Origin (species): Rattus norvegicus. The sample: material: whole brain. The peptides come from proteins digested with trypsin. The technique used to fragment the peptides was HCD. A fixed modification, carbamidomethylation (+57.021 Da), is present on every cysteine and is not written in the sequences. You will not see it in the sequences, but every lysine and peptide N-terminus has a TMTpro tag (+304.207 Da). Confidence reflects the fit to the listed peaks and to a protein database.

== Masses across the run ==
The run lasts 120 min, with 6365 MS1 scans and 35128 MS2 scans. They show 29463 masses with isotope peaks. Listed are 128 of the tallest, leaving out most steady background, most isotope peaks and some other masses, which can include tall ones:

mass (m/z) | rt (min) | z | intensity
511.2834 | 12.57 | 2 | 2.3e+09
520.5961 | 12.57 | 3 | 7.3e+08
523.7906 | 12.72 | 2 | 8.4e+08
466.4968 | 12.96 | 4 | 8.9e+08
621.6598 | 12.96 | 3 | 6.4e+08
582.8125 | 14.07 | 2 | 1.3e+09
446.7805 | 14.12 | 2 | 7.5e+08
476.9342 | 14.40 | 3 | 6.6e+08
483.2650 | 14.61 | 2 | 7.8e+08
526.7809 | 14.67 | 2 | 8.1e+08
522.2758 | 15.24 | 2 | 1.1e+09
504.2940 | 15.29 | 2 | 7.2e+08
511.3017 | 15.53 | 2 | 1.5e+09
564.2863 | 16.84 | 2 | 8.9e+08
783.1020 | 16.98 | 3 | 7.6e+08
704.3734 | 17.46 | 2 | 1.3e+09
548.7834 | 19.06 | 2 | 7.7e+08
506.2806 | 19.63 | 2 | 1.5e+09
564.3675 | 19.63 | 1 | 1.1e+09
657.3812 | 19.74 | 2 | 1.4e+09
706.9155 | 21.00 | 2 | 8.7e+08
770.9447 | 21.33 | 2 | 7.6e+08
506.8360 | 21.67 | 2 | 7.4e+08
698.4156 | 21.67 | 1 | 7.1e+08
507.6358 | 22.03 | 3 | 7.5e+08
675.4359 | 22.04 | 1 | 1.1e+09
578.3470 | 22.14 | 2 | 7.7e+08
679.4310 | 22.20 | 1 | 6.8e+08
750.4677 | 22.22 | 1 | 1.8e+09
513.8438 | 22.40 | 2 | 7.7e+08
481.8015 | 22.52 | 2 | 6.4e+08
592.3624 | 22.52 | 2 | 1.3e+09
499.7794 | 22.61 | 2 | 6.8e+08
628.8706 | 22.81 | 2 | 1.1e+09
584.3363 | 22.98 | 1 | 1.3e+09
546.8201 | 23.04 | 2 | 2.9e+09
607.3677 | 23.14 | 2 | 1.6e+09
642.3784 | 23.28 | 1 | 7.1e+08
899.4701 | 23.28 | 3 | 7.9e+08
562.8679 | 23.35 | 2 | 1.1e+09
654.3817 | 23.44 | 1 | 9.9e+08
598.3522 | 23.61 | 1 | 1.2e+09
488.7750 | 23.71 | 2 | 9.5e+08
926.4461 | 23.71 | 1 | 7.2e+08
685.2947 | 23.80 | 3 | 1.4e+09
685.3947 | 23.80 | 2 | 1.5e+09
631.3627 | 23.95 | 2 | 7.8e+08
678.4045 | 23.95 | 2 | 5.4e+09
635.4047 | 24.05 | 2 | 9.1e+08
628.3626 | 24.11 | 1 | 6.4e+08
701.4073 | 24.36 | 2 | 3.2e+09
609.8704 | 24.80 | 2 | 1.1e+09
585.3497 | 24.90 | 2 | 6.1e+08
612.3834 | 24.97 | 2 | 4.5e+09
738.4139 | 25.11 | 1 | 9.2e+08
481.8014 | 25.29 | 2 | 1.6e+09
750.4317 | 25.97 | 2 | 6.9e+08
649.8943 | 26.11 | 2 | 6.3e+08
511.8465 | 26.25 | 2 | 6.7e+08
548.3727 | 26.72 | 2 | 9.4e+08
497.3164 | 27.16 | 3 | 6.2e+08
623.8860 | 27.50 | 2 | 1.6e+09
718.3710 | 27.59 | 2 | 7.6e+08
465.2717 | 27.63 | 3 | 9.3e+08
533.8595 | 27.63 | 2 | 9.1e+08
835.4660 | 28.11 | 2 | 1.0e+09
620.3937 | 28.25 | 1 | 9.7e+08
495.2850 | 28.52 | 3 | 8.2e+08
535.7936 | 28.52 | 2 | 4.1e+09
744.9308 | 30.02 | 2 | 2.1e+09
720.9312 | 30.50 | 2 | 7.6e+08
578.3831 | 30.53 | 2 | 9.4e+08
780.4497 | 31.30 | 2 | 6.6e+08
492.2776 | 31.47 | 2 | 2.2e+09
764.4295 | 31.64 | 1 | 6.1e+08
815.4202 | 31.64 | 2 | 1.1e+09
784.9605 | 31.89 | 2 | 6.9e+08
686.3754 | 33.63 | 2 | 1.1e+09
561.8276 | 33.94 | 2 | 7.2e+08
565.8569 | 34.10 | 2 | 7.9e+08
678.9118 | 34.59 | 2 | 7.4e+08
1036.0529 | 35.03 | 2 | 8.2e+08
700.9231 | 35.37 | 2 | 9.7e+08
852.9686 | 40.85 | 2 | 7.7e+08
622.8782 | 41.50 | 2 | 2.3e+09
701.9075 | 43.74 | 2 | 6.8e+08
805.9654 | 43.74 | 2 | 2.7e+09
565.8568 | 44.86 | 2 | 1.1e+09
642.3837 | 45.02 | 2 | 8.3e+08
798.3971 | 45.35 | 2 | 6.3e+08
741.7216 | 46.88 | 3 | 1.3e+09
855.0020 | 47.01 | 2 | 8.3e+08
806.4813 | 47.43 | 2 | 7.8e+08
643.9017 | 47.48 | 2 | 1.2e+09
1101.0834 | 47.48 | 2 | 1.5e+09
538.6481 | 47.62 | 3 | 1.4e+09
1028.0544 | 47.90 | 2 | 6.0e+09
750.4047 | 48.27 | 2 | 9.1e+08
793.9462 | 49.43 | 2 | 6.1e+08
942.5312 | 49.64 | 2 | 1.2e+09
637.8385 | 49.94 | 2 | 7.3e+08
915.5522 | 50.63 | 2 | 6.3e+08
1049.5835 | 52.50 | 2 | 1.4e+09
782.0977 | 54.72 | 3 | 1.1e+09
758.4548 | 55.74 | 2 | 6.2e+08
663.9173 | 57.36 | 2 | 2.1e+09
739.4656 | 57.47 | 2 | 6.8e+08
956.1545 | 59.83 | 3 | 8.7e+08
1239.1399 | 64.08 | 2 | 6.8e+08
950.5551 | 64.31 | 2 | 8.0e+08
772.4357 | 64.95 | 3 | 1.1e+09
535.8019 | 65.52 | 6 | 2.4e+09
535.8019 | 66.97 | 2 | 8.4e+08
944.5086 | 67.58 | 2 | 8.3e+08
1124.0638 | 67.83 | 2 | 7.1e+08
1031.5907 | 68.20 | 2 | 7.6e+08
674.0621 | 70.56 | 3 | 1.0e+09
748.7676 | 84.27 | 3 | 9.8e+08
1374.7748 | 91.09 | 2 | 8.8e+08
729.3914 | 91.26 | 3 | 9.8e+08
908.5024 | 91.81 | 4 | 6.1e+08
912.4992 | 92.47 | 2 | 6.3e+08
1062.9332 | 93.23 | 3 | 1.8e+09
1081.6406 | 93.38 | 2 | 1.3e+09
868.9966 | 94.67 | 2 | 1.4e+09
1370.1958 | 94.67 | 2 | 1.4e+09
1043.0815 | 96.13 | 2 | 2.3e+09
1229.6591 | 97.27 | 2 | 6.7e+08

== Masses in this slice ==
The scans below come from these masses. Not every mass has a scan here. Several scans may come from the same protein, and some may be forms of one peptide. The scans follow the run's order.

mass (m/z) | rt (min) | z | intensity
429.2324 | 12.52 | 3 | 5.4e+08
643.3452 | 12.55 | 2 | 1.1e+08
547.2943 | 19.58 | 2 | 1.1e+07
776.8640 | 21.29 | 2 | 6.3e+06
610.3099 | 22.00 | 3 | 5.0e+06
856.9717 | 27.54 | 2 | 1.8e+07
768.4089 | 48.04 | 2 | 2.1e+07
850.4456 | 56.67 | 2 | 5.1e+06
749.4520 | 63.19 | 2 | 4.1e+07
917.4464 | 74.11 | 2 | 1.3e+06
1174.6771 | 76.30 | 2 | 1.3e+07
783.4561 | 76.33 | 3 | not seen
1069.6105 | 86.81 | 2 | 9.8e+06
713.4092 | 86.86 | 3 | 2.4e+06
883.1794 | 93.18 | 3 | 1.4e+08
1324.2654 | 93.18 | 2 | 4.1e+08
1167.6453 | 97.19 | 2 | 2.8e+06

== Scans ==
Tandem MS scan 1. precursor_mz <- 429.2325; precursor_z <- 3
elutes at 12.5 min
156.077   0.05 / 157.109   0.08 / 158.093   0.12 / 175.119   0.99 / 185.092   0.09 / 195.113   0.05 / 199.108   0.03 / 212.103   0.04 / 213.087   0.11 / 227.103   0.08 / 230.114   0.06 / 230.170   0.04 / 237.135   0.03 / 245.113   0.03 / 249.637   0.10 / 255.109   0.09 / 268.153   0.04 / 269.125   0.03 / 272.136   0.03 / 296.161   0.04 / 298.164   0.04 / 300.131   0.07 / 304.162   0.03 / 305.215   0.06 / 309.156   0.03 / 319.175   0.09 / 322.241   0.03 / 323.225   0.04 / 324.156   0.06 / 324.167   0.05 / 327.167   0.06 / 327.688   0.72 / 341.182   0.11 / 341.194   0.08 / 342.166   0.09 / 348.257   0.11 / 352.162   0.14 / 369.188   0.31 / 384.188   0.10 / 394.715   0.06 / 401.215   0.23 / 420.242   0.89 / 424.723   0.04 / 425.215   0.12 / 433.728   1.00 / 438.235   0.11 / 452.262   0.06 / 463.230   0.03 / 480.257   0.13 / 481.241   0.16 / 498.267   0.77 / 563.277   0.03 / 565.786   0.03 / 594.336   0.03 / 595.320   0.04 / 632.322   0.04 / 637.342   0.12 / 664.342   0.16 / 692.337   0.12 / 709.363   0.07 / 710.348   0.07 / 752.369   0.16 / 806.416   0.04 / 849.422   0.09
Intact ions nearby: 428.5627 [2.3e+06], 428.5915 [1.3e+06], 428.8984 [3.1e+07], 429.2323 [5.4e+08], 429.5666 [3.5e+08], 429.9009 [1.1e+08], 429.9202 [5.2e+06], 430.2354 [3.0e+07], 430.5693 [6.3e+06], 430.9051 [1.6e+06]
Assignment: DPDRPPER (confidence 99%)
From: Potassium channel tetramerization domain containing 12 (Kctd12, A0A8I5Y7I2)
Assignments: y1 = 175.119; y2 = 304.162; y3 = 401.215; y4 = 498.267; y4++ = 249.637; y5++ = 327.688; y7++ = 433.728; b1 = 420.242; b3 = 632.322; b4++ = 394.715; y1-H2O = 157.109; y1-NH3 = 158.093; y3-NH3 = 384.188; y4-H2O = 480.257; y4-NH3 = 481.241; y5-NH3 = 637.342; y5-NH3++ = 319.175; y6-NH3 = 752.369; y7-NH3 = 849.422; y7-H2O++ = 424.723; y7-NH3++ = 425.215; internal-PD-CO = 185.092; internal-PP = 195.113; internal-PE-CO = 199.108; internal-PD = 213.087; internal-PE = 227.103; internal-DR = 272.136; internal-PPE = 324.156; internal-PDR = 369.188; internal-PDRPPE = 692.337; whole tag = 305.215

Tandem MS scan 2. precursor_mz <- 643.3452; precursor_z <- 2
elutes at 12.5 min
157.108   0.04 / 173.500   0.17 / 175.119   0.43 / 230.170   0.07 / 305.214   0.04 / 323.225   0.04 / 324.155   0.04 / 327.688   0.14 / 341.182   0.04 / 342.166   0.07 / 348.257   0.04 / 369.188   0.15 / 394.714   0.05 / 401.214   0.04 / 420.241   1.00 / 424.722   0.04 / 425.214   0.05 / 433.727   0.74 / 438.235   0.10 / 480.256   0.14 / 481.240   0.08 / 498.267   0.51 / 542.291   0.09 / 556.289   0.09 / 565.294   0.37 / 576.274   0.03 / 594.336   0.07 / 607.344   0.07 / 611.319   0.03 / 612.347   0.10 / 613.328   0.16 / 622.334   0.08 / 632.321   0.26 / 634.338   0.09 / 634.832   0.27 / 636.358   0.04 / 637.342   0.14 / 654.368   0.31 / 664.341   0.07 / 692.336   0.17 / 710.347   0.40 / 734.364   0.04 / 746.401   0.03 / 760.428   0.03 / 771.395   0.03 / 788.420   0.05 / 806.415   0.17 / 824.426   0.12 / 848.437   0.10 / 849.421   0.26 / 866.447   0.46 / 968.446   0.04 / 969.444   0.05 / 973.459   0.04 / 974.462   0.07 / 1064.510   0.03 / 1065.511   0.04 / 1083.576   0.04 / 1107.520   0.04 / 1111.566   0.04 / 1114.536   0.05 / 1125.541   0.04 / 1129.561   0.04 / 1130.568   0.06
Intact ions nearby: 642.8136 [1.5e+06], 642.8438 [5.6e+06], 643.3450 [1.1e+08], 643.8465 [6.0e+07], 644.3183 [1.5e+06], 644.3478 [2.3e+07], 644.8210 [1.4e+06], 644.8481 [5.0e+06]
Same neutral mass as scan 1, in a different charge state and at about the same time. Shared peaks include scan 1's b1, b3, b4++, y1, y3, y4, y5++ and y7++.
Assignment: DPDRPPER (confidence 90%)
From: Potassium channel tetramerization domain containing 12 (Kctd12, A0A8I5Y7I2)
Assignments: y1 = 175.119; y3 = 401.214; y4 = 498.267; y5 = 654.368; y5++ = 327.688; y7 = 866.447; y7++ = 433.727; b1 = 420.241; b3 = 632.321; b4 = 788.420; b4++ = 394.714; b7 = 1111.566; b7++ = 556.289; y1-H2O = 157.108; y4-H2O = 480.256; y4-NH3 = 481.240; y5-H2O = 636.358; y5-NH3 = 637.342; y7-H2O = 848.437; y7-NH3 = 849.421; y7-H2O++ = 424.722; y7-NH3++ = 425.214; b4-NH3 = 771.395; a4 = 760.428; a7 = 1083.576; parent-H2O++ = 634.338; parent-NH3++ = 634.832; internal-PPE = 324.155; internal-PDR = 369.188; internal-PDRPPE = 692.336; whole tag = 305.214

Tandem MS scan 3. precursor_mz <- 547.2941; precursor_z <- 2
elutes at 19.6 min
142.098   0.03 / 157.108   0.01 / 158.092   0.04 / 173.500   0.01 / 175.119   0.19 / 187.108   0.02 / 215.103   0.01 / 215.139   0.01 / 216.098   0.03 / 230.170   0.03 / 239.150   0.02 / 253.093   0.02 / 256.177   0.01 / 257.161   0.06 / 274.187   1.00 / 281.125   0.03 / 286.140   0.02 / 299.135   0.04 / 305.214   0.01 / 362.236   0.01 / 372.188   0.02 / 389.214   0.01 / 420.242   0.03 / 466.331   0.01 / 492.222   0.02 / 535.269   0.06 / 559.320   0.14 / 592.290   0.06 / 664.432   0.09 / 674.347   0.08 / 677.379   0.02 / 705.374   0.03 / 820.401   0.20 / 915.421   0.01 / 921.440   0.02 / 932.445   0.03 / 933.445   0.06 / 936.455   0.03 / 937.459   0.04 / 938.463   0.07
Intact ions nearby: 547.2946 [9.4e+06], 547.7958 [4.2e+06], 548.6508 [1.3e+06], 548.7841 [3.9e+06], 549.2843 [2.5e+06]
Assignment: DDGIDVR (confidence 50%) or DDGLDVR (confidence 50%)
The sequence fits with Ile and with Leu.
From: Cullin-associated NEDD8-dissociated protein 2 (Cand2, Q9R0L4)
Assignments under the best match: y1 = 175.119; y2 = 274.187; y3 = 389.214; y5 = 559.320; y6 = 674.347; b1 = 420.242; b2 = 535.269; b3 = 592.290; b4 = 705.374; b5 = 820.401; y1-H2O = 157.108; y1-NH3 = 158.092; y2-H2O = 256.177; y2-NH3 = 257.161; y3-NH3 = 372.188; a4 = 677.379; internal-DV-CO = 187.108; internal-DV = 215.103; internal-DGI = 286.140; whole tag = 305.214

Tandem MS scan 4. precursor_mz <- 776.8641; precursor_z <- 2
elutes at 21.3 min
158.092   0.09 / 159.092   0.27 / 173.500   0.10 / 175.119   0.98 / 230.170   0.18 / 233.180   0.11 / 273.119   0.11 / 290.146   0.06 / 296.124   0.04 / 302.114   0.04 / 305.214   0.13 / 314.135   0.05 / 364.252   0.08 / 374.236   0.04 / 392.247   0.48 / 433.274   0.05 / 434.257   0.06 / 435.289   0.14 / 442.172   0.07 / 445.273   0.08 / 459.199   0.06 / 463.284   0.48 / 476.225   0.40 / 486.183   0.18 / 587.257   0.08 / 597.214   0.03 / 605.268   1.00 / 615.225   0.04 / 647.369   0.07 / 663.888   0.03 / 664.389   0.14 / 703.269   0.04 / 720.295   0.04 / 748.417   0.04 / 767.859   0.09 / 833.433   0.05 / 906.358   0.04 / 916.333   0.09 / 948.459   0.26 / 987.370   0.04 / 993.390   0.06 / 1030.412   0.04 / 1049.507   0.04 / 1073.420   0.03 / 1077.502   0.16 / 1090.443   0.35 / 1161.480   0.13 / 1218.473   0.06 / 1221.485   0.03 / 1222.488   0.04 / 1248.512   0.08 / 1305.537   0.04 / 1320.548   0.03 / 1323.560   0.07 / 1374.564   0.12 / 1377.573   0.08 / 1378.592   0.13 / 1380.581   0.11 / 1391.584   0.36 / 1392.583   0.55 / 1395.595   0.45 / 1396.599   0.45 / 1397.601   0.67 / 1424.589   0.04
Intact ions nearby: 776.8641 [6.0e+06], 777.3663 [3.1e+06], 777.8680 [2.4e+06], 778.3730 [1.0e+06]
Assignment: SAPSEGDEWDR (confidence 99%)
From: CCM2 scaffold protein (Ccm2, A0A8I5ZT10)
Assignments: y1 = 175.119; y2 = 290.146; y3 = 476.225; y4 = 605.268; y5 = 720.295; y7 = 906.358; y8 = 993.390; y9 = 1090.443; y10 = 1161.480; b1 = 392.247; b2 = 463.284; b4 = 647.369; b6 = 833.433; b7 = 948.459; b8 = 1077.502; y1-NH3 = 158.092; y2-NH3 = 273.119; y3-NH3 = 459.199; y4-H2O = 587.257; y5-NH3 = 703.269; y9-NH3 = 1073.420; b2-H2O = 445.273; a1 = 364.252; a2 = 435.289; a8 = 1049.507; parent-H2O++ = 767.859; internal-PSE-H2O = 296.124; internal-WD = 302.114; internal-PSE = 314.135; internal-PSEGD = 486.183; internal-PSEGDE = 615.225; imm W = 159.092; whole tag = 305.214

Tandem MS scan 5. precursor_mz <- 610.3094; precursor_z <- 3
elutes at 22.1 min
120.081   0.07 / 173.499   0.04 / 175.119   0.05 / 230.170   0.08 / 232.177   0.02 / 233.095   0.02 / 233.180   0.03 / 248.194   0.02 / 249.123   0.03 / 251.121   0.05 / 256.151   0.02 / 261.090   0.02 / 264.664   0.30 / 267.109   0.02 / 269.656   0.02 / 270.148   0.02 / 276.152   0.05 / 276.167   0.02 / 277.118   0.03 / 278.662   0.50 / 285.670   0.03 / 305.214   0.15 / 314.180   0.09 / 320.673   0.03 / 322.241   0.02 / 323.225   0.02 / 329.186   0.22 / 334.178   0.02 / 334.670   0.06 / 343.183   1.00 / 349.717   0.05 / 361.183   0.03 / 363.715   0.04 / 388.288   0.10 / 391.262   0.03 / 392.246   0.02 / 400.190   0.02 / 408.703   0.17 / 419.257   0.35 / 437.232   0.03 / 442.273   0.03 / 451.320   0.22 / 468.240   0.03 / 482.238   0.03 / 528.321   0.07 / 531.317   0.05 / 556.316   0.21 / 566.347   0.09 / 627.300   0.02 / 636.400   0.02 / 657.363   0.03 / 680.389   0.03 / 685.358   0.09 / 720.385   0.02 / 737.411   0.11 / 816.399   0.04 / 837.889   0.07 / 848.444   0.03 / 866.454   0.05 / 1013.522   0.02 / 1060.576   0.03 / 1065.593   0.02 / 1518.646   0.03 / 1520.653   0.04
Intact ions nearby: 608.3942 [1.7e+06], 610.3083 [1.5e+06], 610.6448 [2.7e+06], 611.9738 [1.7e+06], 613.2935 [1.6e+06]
Assignment: NHEMFEGNDK (confidence 99%)
From: Glutamate receptor 4 (Gria4, P19493)
Assignments: y1 = 451.320; y2 = 566.347; y3 = 680.389; y4 = 737.411; y5 = 866.454; y6 = 1013.522; b1 = 419.257; b2 = 556.316; b2++ = 278.662; b3 = 685.358; b3++ = 343.183; b4 = 816.399; b4++ = 408.703; b5++ = 482.238; y4-NH3 = 720.385; y5-H2O = 848.444; b2-H2O++ = 269.656; b2-NH3++ = 270.148; b3-H2O++ = 334.178; b3-NH3++ = 334.670; b4-NH3++ = 400.190; a1 = 391.262; a2 = 528.321; a3 = 657.363; internal-EM-CO = 233.095; internal-FE-CO = 249.123; internal-EM = 261.090; internal-HE = 267.109; internal-FE = 277.118; imm F = 120.081; whole tag = 305.214

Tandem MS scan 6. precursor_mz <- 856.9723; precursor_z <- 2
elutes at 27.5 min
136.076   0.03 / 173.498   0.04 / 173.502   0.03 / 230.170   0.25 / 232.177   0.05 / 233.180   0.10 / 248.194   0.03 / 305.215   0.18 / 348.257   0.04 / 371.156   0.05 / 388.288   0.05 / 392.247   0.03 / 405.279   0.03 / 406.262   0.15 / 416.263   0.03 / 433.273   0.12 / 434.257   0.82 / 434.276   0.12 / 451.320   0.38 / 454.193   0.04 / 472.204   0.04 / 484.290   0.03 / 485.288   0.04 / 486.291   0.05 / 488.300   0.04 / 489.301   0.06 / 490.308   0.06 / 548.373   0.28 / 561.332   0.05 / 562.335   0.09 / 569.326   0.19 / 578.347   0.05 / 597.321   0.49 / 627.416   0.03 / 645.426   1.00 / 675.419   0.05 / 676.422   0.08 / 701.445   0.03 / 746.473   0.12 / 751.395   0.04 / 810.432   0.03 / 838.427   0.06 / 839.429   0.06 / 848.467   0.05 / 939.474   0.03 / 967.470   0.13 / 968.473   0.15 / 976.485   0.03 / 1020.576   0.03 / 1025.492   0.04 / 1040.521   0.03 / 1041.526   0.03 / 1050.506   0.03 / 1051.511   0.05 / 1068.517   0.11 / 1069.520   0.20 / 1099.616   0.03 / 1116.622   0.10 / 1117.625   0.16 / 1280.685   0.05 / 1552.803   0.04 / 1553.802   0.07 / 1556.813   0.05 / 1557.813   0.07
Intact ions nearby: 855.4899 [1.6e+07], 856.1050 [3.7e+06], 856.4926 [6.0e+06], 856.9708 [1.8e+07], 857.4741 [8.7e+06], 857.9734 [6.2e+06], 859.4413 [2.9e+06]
Assignment: EYPGSETPPK (confidence 99%)
From: Glutamate receptor 4 (Gria4, P19493)
Assignments: y1 = 451.320; y2 = 548.373; y3 = 645.426; y4 = 746.473; y8 = 1116.622; b1 = 434.257; b2 = 597.321; b4 = 751.395; b5 = 838.427; b6 = 967.470; b7 = 1068.517; y3-H2O = 627.416; b7-H2O = 1050.506; a1 = 406.262; a2 = 569.326; a5 = 810.432; a6 = 939.474; a7 = 1040.521; internal-PGSE = 371.156; internal-PGSET = 472.204; imm Y = 136.076; whole tag = 305.215; b5 isotope = 839.429; b6 isotope = 968.473; a7 isotope = 1041.526

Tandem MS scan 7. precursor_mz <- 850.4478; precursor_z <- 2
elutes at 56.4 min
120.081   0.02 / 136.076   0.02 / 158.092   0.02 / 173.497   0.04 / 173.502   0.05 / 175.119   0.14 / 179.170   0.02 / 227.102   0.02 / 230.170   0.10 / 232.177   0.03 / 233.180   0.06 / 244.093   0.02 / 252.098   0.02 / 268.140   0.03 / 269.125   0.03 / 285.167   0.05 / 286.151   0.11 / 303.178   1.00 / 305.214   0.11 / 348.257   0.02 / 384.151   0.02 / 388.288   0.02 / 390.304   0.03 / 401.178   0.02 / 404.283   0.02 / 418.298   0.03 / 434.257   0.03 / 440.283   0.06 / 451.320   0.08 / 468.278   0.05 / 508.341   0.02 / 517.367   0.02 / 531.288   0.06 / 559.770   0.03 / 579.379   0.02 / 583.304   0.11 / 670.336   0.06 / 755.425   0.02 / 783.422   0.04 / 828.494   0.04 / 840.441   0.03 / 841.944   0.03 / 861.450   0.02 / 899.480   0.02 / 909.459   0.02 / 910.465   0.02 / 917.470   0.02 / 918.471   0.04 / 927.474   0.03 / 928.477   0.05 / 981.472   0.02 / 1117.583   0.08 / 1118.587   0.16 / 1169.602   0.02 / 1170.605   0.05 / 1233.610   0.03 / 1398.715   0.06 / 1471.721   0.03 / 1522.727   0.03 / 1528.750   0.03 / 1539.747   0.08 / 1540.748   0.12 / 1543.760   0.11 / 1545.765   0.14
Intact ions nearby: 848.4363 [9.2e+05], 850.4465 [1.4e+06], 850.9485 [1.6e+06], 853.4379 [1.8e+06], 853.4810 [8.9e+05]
Assignment: YDSLGSLELDQR (confidence 99%)
From: RAC-beta serine/threonine-protein kinase (Akt2, P47197)
Assignments: y1 = 175.119; y2 = 303.178; y4 = 531.288; y8 = 917.470; y10 = 1117.583; b1 = 468.278; b2 = 583.304; b3 = 670.336; b4 = 783.422; b5 = 840.441; b6 = 927.474; b8 = 1169.602; y1-NH3 = 158.092; y2-H2O = 285.167; y2-NH3 = 286.151; y3-NH3 = 401.178; b6-H2O = 909.459; a1 = 440.283; a4 = 755.425; a6 = 899.480; internal-DQ = 244.093; imm Y = 136.076; whole tag = 305.214

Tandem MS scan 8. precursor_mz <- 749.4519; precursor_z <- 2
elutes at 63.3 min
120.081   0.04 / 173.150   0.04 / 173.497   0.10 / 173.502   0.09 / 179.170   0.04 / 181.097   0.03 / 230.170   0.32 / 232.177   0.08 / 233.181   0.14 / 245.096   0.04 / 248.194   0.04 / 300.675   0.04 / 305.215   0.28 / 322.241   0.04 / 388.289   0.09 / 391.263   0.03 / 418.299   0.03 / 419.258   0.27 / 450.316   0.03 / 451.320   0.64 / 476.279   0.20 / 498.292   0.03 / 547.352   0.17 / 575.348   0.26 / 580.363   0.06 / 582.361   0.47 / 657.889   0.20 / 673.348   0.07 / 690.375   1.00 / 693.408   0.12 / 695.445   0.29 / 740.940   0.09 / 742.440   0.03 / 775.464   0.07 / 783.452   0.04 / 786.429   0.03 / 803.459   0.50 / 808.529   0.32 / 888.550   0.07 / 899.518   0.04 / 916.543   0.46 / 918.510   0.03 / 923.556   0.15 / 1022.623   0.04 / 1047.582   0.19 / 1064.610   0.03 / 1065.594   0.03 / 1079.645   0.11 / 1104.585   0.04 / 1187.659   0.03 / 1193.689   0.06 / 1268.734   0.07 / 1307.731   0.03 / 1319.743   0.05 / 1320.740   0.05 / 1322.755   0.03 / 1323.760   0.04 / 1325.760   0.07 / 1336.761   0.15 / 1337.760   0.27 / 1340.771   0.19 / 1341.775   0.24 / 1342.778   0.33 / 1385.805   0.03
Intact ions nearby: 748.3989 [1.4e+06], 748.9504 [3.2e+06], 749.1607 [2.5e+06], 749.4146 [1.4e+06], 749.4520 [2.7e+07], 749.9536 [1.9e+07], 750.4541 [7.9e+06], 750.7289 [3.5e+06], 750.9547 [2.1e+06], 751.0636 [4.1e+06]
Assignment: NGVDLLMK (confidence 99%)
From: Actin-related protein 2/3 complex subunit 5 (Arpc5, Q4KLF8)
Assignments: y1 = 451.320; y2 = 582.361; y3 = 695.445; y4 = 808.529; y5 = 923.556; y6 = 1022.623; y7 = 1079.645; b1 = 419.258; b2 = 476.279; b3 = 575.348; b4 = 690.375; b5 = 803.459; b6 = 916.543; b7 = 1047.582; b4-NH3 = 673.348; b5-NH3 = 786.429; b6-NH3 = 899.518; a1 = 391.263; a3 = 547.352; a5 = 775.464; a6 = 888.550; parent-NH3++ = 740.940; whole tag = 305.215

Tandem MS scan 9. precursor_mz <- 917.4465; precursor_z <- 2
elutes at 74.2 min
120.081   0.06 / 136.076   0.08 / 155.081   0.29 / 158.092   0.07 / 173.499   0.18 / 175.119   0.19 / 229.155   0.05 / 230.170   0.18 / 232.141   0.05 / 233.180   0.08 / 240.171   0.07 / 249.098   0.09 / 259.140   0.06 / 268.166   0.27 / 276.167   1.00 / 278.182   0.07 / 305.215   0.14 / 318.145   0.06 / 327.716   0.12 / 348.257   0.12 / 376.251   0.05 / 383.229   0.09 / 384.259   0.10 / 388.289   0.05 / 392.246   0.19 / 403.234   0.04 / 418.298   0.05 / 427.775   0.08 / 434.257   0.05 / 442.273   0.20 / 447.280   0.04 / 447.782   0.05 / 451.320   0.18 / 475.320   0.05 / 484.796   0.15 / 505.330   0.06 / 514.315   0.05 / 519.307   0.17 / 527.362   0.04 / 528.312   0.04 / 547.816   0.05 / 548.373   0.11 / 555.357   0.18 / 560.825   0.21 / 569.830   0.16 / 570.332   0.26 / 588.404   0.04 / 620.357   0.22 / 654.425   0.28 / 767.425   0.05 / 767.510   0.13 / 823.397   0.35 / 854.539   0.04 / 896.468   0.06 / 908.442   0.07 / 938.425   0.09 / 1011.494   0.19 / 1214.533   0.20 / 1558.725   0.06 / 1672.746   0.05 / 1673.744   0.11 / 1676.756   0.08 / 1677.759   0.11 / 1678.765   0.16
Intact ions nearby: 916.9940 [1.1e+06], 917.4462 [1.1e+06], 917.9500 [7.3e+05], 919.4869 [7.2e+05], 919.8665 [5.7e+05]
Assignment: SIDFEDLTSMDTR (confidence 99%)
From: Transient receptor potential cation channel subfamily M member 3 (Trpm3, A0A8I6ALW5)
Assignments: y1 = 175.119; y2 = 276.167; y7 = 823.397; y8 = 938.425; y10 = 1214.533; b1 = 392.246; b2 = 505.330; b3 = 620.357; b4 = 767.425; b5 = 896.468; b6 = 1011.494; b11 = 1558.725; y1-NH3 = 158.092; y2-NH3 = 259.140; parent-H2O++ = 908.442; imm F = 120.081; whole tag = 305.215

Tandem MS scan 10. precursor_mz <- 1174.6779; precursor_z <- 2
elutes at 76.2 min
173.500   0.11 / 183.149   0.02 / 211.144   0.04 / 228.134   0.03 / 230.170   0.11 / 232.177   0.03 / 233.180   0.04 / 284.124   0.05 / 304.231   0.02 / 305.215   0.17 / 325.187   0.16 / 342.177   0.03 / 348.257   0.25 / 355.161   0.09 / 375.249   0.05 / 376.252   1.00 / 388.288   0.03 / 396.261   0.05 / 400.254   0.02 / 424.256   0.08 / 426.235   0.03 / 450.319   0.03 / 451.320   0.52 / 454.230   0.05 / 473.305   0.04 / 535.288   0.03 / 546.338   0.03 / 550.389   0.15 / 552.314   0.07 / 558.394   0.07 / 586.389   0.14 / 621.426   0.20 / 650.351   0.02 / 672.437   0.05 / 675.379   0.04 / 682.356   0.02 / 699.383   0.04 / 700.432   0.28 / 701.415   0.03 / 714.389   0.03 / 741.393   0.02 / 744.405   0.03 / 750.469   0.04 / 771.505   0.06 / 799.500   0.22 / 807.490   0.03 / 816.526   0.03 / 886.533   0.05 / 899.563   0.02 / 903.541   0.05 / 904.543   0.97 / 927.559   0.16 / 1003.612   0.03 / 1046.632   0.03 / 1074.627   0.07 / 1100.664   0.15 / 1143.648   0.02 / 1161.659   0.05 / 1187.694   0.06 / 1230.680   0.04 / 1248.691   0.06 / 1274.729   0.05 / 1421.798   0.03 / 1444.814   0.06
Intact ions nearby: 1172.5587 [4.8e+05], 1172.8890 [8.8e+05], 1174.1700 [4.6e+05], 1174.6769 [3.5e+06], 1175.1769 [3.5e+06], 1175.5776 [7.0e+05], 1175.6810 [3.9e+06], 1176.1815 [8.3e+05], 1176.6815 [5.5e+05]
Assignment: APLNVQFSSPVPGEAVK (confidence 99%)
From: Filamin B (Flnb, A0A0G2JXT8)
Assignments: y1 = 451.320; y2 = 550.389; y3 = 621.426; y4 = 750.469; y5 = 807.490; y6 = 904.543; y7 = 1003.612; y8 = 1100.664; y9 = 1187.694; y10 = 1274.729; y11 = 1421.798; b1 = 376.252; b2 = 473.305; b3 = 586.389; b4 = 700.432; b5 = 799.500; b6 = 927.559; b7 = 1074.627; b8 = 1161.659; b9 = 1248.691; b11 = 1444.814; y6-H2O = 886.533; b8-H2O = 1143.648; b9-H2O = 1230.680; a1 = 348.257; a3 = 558.394; a4 = 672.437; a5 = 771.505; a6 = 899.563; a7 = 1046.632; internal-PL-CO = 183.149; internal-PL = 211.144; internal-LN = 228.134; internal-PGE = 284.124; internal-PLN = 325.187; internal-NVQ = 342.177; internal-PGEA = 355.161; internal-PLNV = 424.256; internal-PGEAV = 454.230; internal-PLNVQ = 552.314; internal-PLNVQF = 699.383; whole tag = 305.215

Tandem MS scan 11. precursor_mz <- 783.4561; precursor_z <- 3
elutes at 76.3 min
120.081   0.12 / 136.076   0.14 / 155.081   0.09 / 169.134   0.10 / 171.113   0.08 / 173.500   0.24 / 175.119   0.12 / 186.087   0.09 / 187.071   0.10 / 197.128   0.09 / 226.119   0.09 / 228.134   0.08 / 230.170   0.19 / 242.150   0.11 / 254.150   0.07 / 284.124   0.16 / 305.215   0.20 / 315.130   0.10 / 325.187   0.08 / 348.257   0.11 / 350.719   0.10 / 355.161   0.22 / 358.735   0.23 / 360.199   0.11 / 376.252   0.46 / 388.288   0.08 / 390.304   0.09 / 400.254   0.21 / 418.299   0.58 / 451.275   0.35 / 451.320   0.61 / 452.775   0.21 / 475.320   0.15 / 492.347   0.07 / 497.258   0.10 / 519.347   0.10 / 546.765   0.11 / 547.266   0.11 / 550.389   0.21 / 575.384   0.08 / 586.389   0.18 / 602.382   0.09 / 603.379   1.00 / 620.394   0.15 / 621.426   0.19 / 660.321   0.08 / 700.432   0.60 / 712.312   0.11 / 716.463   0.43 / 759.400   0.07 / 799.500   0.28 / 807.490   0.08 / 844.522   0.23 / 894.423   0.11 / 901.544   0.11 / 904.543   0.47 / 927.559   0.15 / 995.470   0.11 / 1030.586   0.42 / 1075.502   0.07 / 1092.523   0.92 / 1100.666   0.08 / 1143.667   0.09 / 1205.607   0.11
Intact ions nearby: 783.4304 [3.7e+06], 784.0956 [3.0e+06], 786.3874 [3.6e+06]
The same neutral mass as scan 10, at another charge and at about the same time. The peaks in common include scan 10's b5, b6, y1, y2, y3, y5, y6 and y8.
Assignment: APLNVQFSSPVPGEAVK (confidence 99%)
From: Filamin B (Flnb, A0A0G2JXT8)
Assignments: y1 = 451.320; y2 = 550.389; y3 = 621.426; y5 = 807.490; y6 = 904.543; y6++ = 452.775; y8 = 1100.666; b1 = 376.252; b3 = 586.389; b4 = 700.432; b5 = 799.500; b6 = 927.559; a1 = 348.257; internal-VPG = 254.150; internal-PGE = 284.124; internal-PLN = 325.187; internal-PGEA = 355.161; imm F = 120.081; whole tag = 305.215
Probably co-isolated: IGQLQGEIIPTSFYHQGR (3+, m/z 783.43): y1 = 175.119; y3 = 360.199; b2 = 475.320; y4 = 497.258; b3 = 603.379; y5 = 660.321; b4 = 716.463; b5 = 844.522; y7 = 894.423; b6 = 901.544; y8 = 995.470; b7 = 1030.586; y9 = 1092.523; b8 = 1143.667; y10 = 1205.607

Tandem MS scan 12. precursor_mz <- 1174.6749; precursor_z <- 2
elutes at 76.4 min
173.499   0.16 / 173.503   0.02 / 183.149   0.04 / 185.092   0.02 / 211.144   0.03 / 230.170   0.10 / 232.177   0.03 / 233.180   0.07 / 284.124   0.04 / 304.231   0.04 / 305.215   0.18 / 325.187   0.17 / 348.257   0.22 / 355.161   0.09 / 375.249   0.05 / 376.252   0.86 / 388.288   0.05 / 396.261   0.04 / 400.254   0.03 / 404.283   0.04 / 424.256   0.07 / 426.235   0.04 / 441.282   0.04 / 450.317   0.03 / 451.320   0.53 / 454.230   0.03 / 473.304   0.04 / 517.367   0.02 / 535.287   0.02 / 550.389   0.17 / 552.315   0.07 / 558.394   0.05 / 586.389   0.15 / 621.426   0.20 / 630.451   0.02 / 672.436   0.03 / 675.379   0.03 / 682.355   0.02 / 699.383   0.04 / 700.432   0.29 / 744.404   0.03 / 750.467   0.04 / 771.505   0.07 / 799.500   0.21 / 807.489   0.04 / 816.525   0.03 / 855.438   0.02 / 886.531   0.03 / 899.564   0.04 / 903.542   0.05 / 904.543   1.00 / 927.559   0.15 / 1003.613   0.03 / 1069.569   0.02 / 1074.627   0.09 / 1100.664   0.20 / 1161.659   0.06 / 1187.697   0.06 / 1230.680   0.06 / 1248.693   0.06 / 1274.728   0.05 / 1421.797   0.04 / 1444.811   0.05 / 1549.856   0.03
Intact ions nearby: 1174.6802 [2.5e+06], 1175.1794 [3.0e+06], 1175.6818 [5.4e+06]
Same precursor as scan 10 and at about the same time. The peaks in common include that scan's y4, y5, y6, y7, y8, y9, y10 and y11.
Assignment: APLNVQFSSPVPGEAVK (confidence 99%)
From: Filamin B (Flnb, A0A0G2JXT8)
Assignments: y1 = 451.320; y2 = 550.389; y3 = 621.426; y4 = 750.467; y5 = 807.489; y6 = 904.543; y7 = 1003.613; y8 = 1100.664; y9 = 1187.697; y10 = 1274.728; y11 = 1421.797; y12 = 1549.856; b1 = 376.252; b2 = 473.304; b3 = 586.389; b4 = 700.432; b5 = 799.500; b6 = 927.559; b7 = 1074.627; b8 = 1161.659; b9 = 1248.693; b11 = 1444.811; y6-H2O = 886.531; b9-H2O = 1230.680; a1 = 348.257; a3 = 558.394; a4 = 672.436; a5 = 771.505; a6 = 899.564; internal-PL-CO = 183.149; internal-SP = 185.092; internal-PL = 211.144; internal-PGE = 284.124; internal-PLN = 325.187; internal-PGEA = 355.161; internal-PLNV = 424.256; internal-PGEAV = 454.230; internal-PLNVQ = 552.315; internal-PLNVQF = 699.383; whole tag = 305.215

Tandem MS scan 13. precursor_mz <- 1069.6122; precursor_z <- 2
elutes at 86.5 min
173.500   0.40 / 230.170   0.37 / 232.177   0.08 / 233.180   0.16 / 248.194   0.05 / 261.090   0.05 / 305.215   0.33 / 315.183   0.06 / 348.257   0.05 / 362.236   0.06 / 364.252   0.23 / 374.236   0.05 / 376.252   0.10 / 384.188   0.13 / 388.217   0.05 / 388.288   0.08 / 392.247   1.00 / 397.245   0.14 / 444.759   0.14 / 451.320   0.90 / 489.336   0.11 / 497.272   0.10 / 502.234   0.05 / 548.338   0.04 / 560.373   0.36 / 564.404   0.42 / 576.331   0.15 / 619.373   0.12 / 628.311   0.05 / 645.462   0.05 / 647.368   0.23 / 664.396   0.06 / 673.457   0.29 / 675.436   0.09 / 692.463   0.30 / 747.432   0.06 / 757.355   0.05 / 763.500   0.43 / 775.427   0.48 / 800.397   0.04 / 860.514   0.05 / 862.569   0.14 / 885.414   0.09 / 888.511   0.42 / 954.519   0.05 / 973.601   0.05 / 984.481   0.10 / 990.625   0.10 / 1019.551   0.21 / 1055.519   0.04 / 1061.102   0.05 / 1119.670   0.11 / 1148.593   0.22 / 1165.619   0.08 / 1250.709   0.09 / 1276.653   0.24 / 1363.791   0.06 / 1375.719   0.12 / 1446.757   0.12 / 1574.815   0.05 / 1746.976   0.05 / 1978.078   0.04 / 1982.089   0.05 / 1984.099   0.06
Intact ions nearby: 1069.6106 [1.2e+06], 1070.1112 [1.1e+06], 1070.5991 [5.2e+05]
Assignment: SPSAQLMEQVAQLK (confidence 99%)
From: Dynactin subunit 1 (Dctn1, P28023)
Assignments: y1 = 451.320; y2 = 564.404; y3 = 692.463; y4 = 763.500; y5 = 862.569; y6 = 990.625; y7 = 1119.670; y8 = 1250.709; y9 = 1363.791; y13 = 1746.976; b1 = 392.247; b3 = 576.331; b4 = 647.368; b5 = 775.427; b6 = 888.511; b7 = 1019.551; b8 = 1148.593; b9 = 1276.653; b10 = 1375.719; b11 = 1446.757; b12 = 1574.815; y3-NH3 = 675.436; y6-NH3 = 973.601; a1 = 364.252; a3 = 548.338; a4 = 619.373; a5 = 747.432; a6 = 860.514; parent-NH3++ = 1061.102; internal-ME = 261.090; internal-PSAQ = 384.188; internal-PSAQL = 497.272; internal-QLME = 502.234; internal-PSAQLM = 628.311; whole tag = 305.215

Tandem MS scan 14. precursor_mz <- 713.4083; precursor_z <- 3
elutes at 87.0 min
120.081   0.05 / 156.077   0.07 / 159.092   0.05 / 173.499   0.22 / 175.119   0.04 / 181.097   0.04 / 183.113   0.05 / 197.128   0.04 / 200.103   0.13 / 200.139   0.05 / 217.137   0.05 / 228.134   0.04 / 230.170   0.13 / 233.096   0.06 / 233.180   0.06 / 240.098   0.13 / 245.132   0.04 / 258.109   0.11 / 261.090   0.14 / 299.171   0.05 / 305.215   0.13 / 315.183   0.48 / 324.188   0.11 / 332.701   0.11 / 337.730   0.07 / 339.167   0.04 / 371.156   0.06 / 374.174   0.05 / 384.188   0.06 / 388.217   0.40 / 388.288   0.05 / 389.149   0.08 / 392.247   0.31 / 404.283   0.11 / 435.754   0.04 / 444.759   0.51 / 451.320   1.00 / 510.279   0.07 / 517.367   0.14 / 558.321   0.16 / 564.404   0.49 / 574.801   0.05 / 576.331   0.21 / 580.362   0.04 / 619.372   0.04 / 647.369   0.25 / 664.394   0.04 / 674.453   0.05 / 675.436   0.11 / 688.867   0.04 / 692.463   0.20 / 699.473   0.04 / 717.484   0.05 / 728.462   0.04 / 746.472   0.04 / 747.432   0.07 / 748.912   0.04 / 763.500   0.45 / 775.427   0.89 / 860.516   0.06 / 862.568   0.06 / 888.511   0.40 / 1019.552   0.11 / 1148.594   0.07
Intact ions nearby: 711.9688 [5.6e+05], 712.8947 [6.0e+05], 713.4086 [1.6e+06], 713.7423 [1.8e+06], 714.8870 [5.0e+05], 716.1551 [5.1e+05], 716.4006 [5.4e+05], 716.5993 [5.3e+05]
Same neutral mass as scan 13, at another charge and at about the same time. Shared peaks include that scan's b6, b7, b8, y1, y2, y3, y4 and y5.
Assignment: SPSAQLMEQVAQLK (confidence 99%)
From: Dynactin subunit 1 (Dctn1, P28023)
Assignments: y1 = 451.320; y2 = 564.404; y3 = 692.463; y4 = 763.500; y5 = 862.568; b1 = 392.247; b3 = 576.331; b4 = 647.369; b5 = 775.427; b6 = 888.511; b7 = 1019.552; b8 = 1148.594; y3-H2O = 674.453; y3-NH3 = 675.436; y4-NH3 = 746.472; b3-H2O = 558.321; a4 = 619.372; a5 = 747.432; a6 = 860.516; internal-AQ = 200.103; internal-QV-CO = 200.139; internal-LM-CO = 217.137; internal-QV = 228.134; internal-ME-CO = 233.096; internal-EQ-H2O = 240.098; internal-LM = 245.132; internal-EQ = 258.109; internal-ME = 261.090; internal-QVA = 299.171; internal-LME = 374.174; internal-PSAQ = 384.188; internal-MEQ = 389.149; whole tag = 305.215

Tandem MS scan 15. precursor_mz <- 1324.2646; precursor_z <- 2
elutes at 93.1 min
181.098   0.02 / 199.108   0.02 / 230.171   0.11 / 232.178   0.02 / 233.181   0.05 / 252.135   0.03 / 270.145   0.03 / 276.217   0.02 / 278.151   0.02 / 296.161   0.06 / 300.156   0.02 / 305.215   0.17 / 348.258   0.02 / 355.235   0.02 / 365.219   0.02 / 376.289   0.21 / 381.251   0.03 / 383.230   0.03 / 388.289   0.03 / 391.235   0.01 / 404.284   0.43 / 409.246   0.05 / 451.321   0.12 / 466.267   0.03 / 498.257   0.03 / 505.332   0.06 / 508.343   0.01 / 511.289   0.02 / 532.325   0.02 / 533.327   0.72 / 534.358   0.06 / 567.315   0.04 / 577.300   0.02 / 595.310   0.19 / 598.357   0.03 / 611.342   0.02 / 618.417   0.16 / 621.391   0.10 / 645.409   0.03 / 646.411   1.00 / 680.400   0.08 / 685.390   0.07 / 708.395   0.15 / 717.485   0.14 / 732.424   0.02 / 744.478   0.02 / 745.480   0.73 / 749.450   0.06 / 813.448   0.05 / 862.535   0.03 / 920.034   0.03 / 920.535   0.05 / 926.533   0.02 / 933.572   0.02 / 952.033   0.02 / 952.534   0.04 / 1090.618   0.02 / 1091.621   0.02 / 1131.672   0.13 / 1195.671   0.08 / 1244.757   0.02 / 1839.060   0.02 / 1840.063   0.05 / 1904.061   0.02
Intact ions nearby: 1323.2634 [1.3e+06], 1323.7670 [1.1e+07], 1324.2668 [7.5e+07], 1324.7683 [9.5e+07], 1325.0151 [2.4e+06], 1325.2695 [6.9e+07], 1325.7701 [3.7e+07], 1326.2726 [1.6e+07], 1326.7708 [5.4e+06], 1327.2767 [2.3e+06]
Assignment: VELVPPTLGEIPTAIQSM[Oxidation]K (confidence 99%)
From: ATP synthase F(0) complex subunit g, mitochondrial (Atp5mg, Q6PDU7)
Assignments: y1 = 451.321; y2 = 598.357; y3 = 685.390; y4 = 813.448; y5 = 926.533; y8 = 1195.671; y15++ = 952.033; b1 = 404.284; b2 = 533.327; b3 = 646.411; b4 = 745.480; y2-CH4SO = 534.358; y3-CH4SO = 621.391; y4-CH4SO = 749.450; y5-CH4SO = 862.535; y6-CH4SO = 933.572; y8-CH4SO = 1131.672; y9-CH4SO = 1244.757; y15-CH4SO = 1839.060; y15-CH4SO++ = 920.034; a1 = 376.289; a2 = 505.332; a3 = 618.417; a4 = 717.485; internal-PT-H2O = 181.098; internal-PT = 199.108; internal-PTA-H2O = 252.135; internal-PTA = 270.145; internal-PPT-H2O = 278.151; internal-PPT = 296.161; internal-LGE = 300.156; internal-IPTA = 383.230; internal-PPTL = 409.246; internal-PPTLG = 466.267; internal-PTLGE = 498.257; internal-PTAIQ = 511.289; internal-PPTLGE = 595.310; internal-PTLGEI = 611.342; whole tag = 305.215; y15-CH4SO++ isotope = 920.535; y15-CH4SO isotope = 1840.063

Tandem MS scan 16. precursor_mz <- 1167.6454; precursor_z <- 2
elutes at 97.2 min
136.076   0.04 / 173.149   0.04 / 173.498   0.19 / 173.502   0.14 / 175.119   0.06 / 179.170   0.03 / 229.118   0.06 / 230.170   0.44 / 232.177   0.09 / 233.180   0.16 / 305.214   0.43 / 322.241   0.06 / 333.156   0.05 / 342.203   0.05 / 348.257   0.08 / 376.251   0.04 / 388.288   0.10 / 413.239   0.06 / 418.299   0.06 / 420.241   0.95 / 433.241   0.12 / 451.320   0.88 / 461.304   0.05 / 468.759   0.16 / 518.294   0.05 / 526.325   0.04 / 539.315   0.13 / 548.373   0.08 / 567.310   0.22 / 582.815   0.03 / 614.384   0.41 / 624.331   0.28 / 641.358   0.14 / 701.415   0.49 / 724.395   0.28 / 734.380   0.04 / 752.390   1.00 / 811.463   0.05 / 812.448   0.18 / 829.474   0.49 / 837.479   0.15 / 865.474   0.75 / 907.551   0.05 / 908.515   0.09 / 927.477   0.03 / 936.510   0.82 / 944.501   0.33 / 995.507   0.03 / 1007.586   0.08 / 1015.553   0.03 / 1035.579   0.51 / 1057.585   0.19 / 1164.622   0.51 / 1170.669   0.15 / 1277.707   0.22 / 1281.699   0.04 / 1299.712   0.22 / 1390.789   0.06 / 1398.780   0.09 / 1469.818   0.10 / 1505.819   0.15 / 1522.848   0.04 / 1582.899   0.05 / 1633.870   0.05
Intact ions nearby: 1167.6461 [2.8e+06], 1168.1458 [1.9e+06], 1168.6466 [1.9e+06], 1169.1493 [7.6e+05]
Assignment: DFGQLAVELLDQSYK (confidence 99%)
From: Transient receptor potential cation channel subfamily M member 3 (Trpm3, A0A8I6ALW5)
Assignments: y1 = 451.320; y2 = 614.384; y3 = 701.415; y4 = 829.474; y5 = 944.501; y6 = 1057.585; y7 = 1170.669; y8 = 1299.712; y9 = 1398.780; y10 = 1469.818; y11 = 1582.899; b1 = 420.241; b2 = 567.310; b3 = 624.331; b4 = 752.390; b5 = 865.474; b6 = 936.510; b7 = 1035.579; b8 = 1164.622; b9 = 1277.707; b10 = 1390.789; b11 = 1505.819; b12 = 1633.870; y4-H2O = 811.463; y4-NH3 = 812.448; y5-NH3 = 927.477; y8-H2O = 1281.699; y8-H2O++ = 641.358; b4-H2O = 734.380; a2 = 539.315; a4 = 724.395; a5 = 837.479; a6 = 908.515; a7 = 1007.586; internal-VE = 229.118; internal-FGQ = 333.156; internal-VEL = 342.203; internal-LAVE = 413.239; imm Y = 136.076; whole tag = 305.214

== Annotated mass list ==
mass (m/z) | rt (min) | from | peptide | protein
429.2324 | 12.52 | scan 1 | DPDRPPER | Kctd12
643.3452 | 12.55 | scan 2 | DPDRPPER | Kctd12
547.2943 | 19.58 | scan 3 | DDGIDVR (I or L uncertain) | Cand2
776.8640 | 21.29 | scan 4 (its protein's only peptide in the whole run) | SAPSEGDEWDR | Ccm2 (rests on one peptide)
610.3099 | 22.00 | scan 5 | NHEMFEGNDK | Gria4
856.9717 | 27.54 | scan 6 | EYPGSETPPK | Gria4
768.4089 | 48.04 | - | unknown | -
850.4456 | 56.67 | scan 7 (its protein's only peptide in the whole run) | YDSLGSLELDQR | Akt2 (rests on one peptide)
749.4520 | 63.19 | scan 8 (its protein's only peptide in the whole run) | NGVDLLMK | Arpc5 (rests on one peptide)
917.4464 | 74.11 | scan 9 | SIDFEDLTSMDTR | Trpm3
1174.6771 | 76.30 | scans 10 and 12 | APLNVQFSSPVPGEAVK | Flnb
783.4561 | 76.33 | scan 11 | APLNVQFSSPVPGEAVK | Flnb
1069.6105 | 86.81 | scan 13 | SPSAQLMEQVAQLK | Dctn1
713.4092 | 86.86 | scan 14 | SPSAQLMEQVAQLK | Dctn1
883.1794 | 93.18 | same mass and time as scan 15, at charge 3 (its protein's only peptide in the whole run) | VELVPPTLGEIPTAIQSM[Oxidation]K | Atp5mg (rests on one peptide)
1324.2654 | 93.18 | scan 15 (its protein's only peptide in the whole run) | VELVPPTLGEIPTAIQSM[Oxidation]K | Atp5mg (rests on one peptide)
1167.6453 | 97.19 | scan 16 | DFGQLAVELLDQSYK | Trpm3

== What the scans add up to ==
- Scans 5 and 6: 2 peptides of Glutamate receptor 4 (Gria4, P19493). These scans cover residues 286-295 and 433-442 of its 902 residues.
- Scans 9 and 16: 2 peptides of Transient receptor potential cation channel subfamily M member 3 (Trpm3, A0A8I6ALW5). These scans cover residues 736-750 and 1495-1507 of its 1744 residues.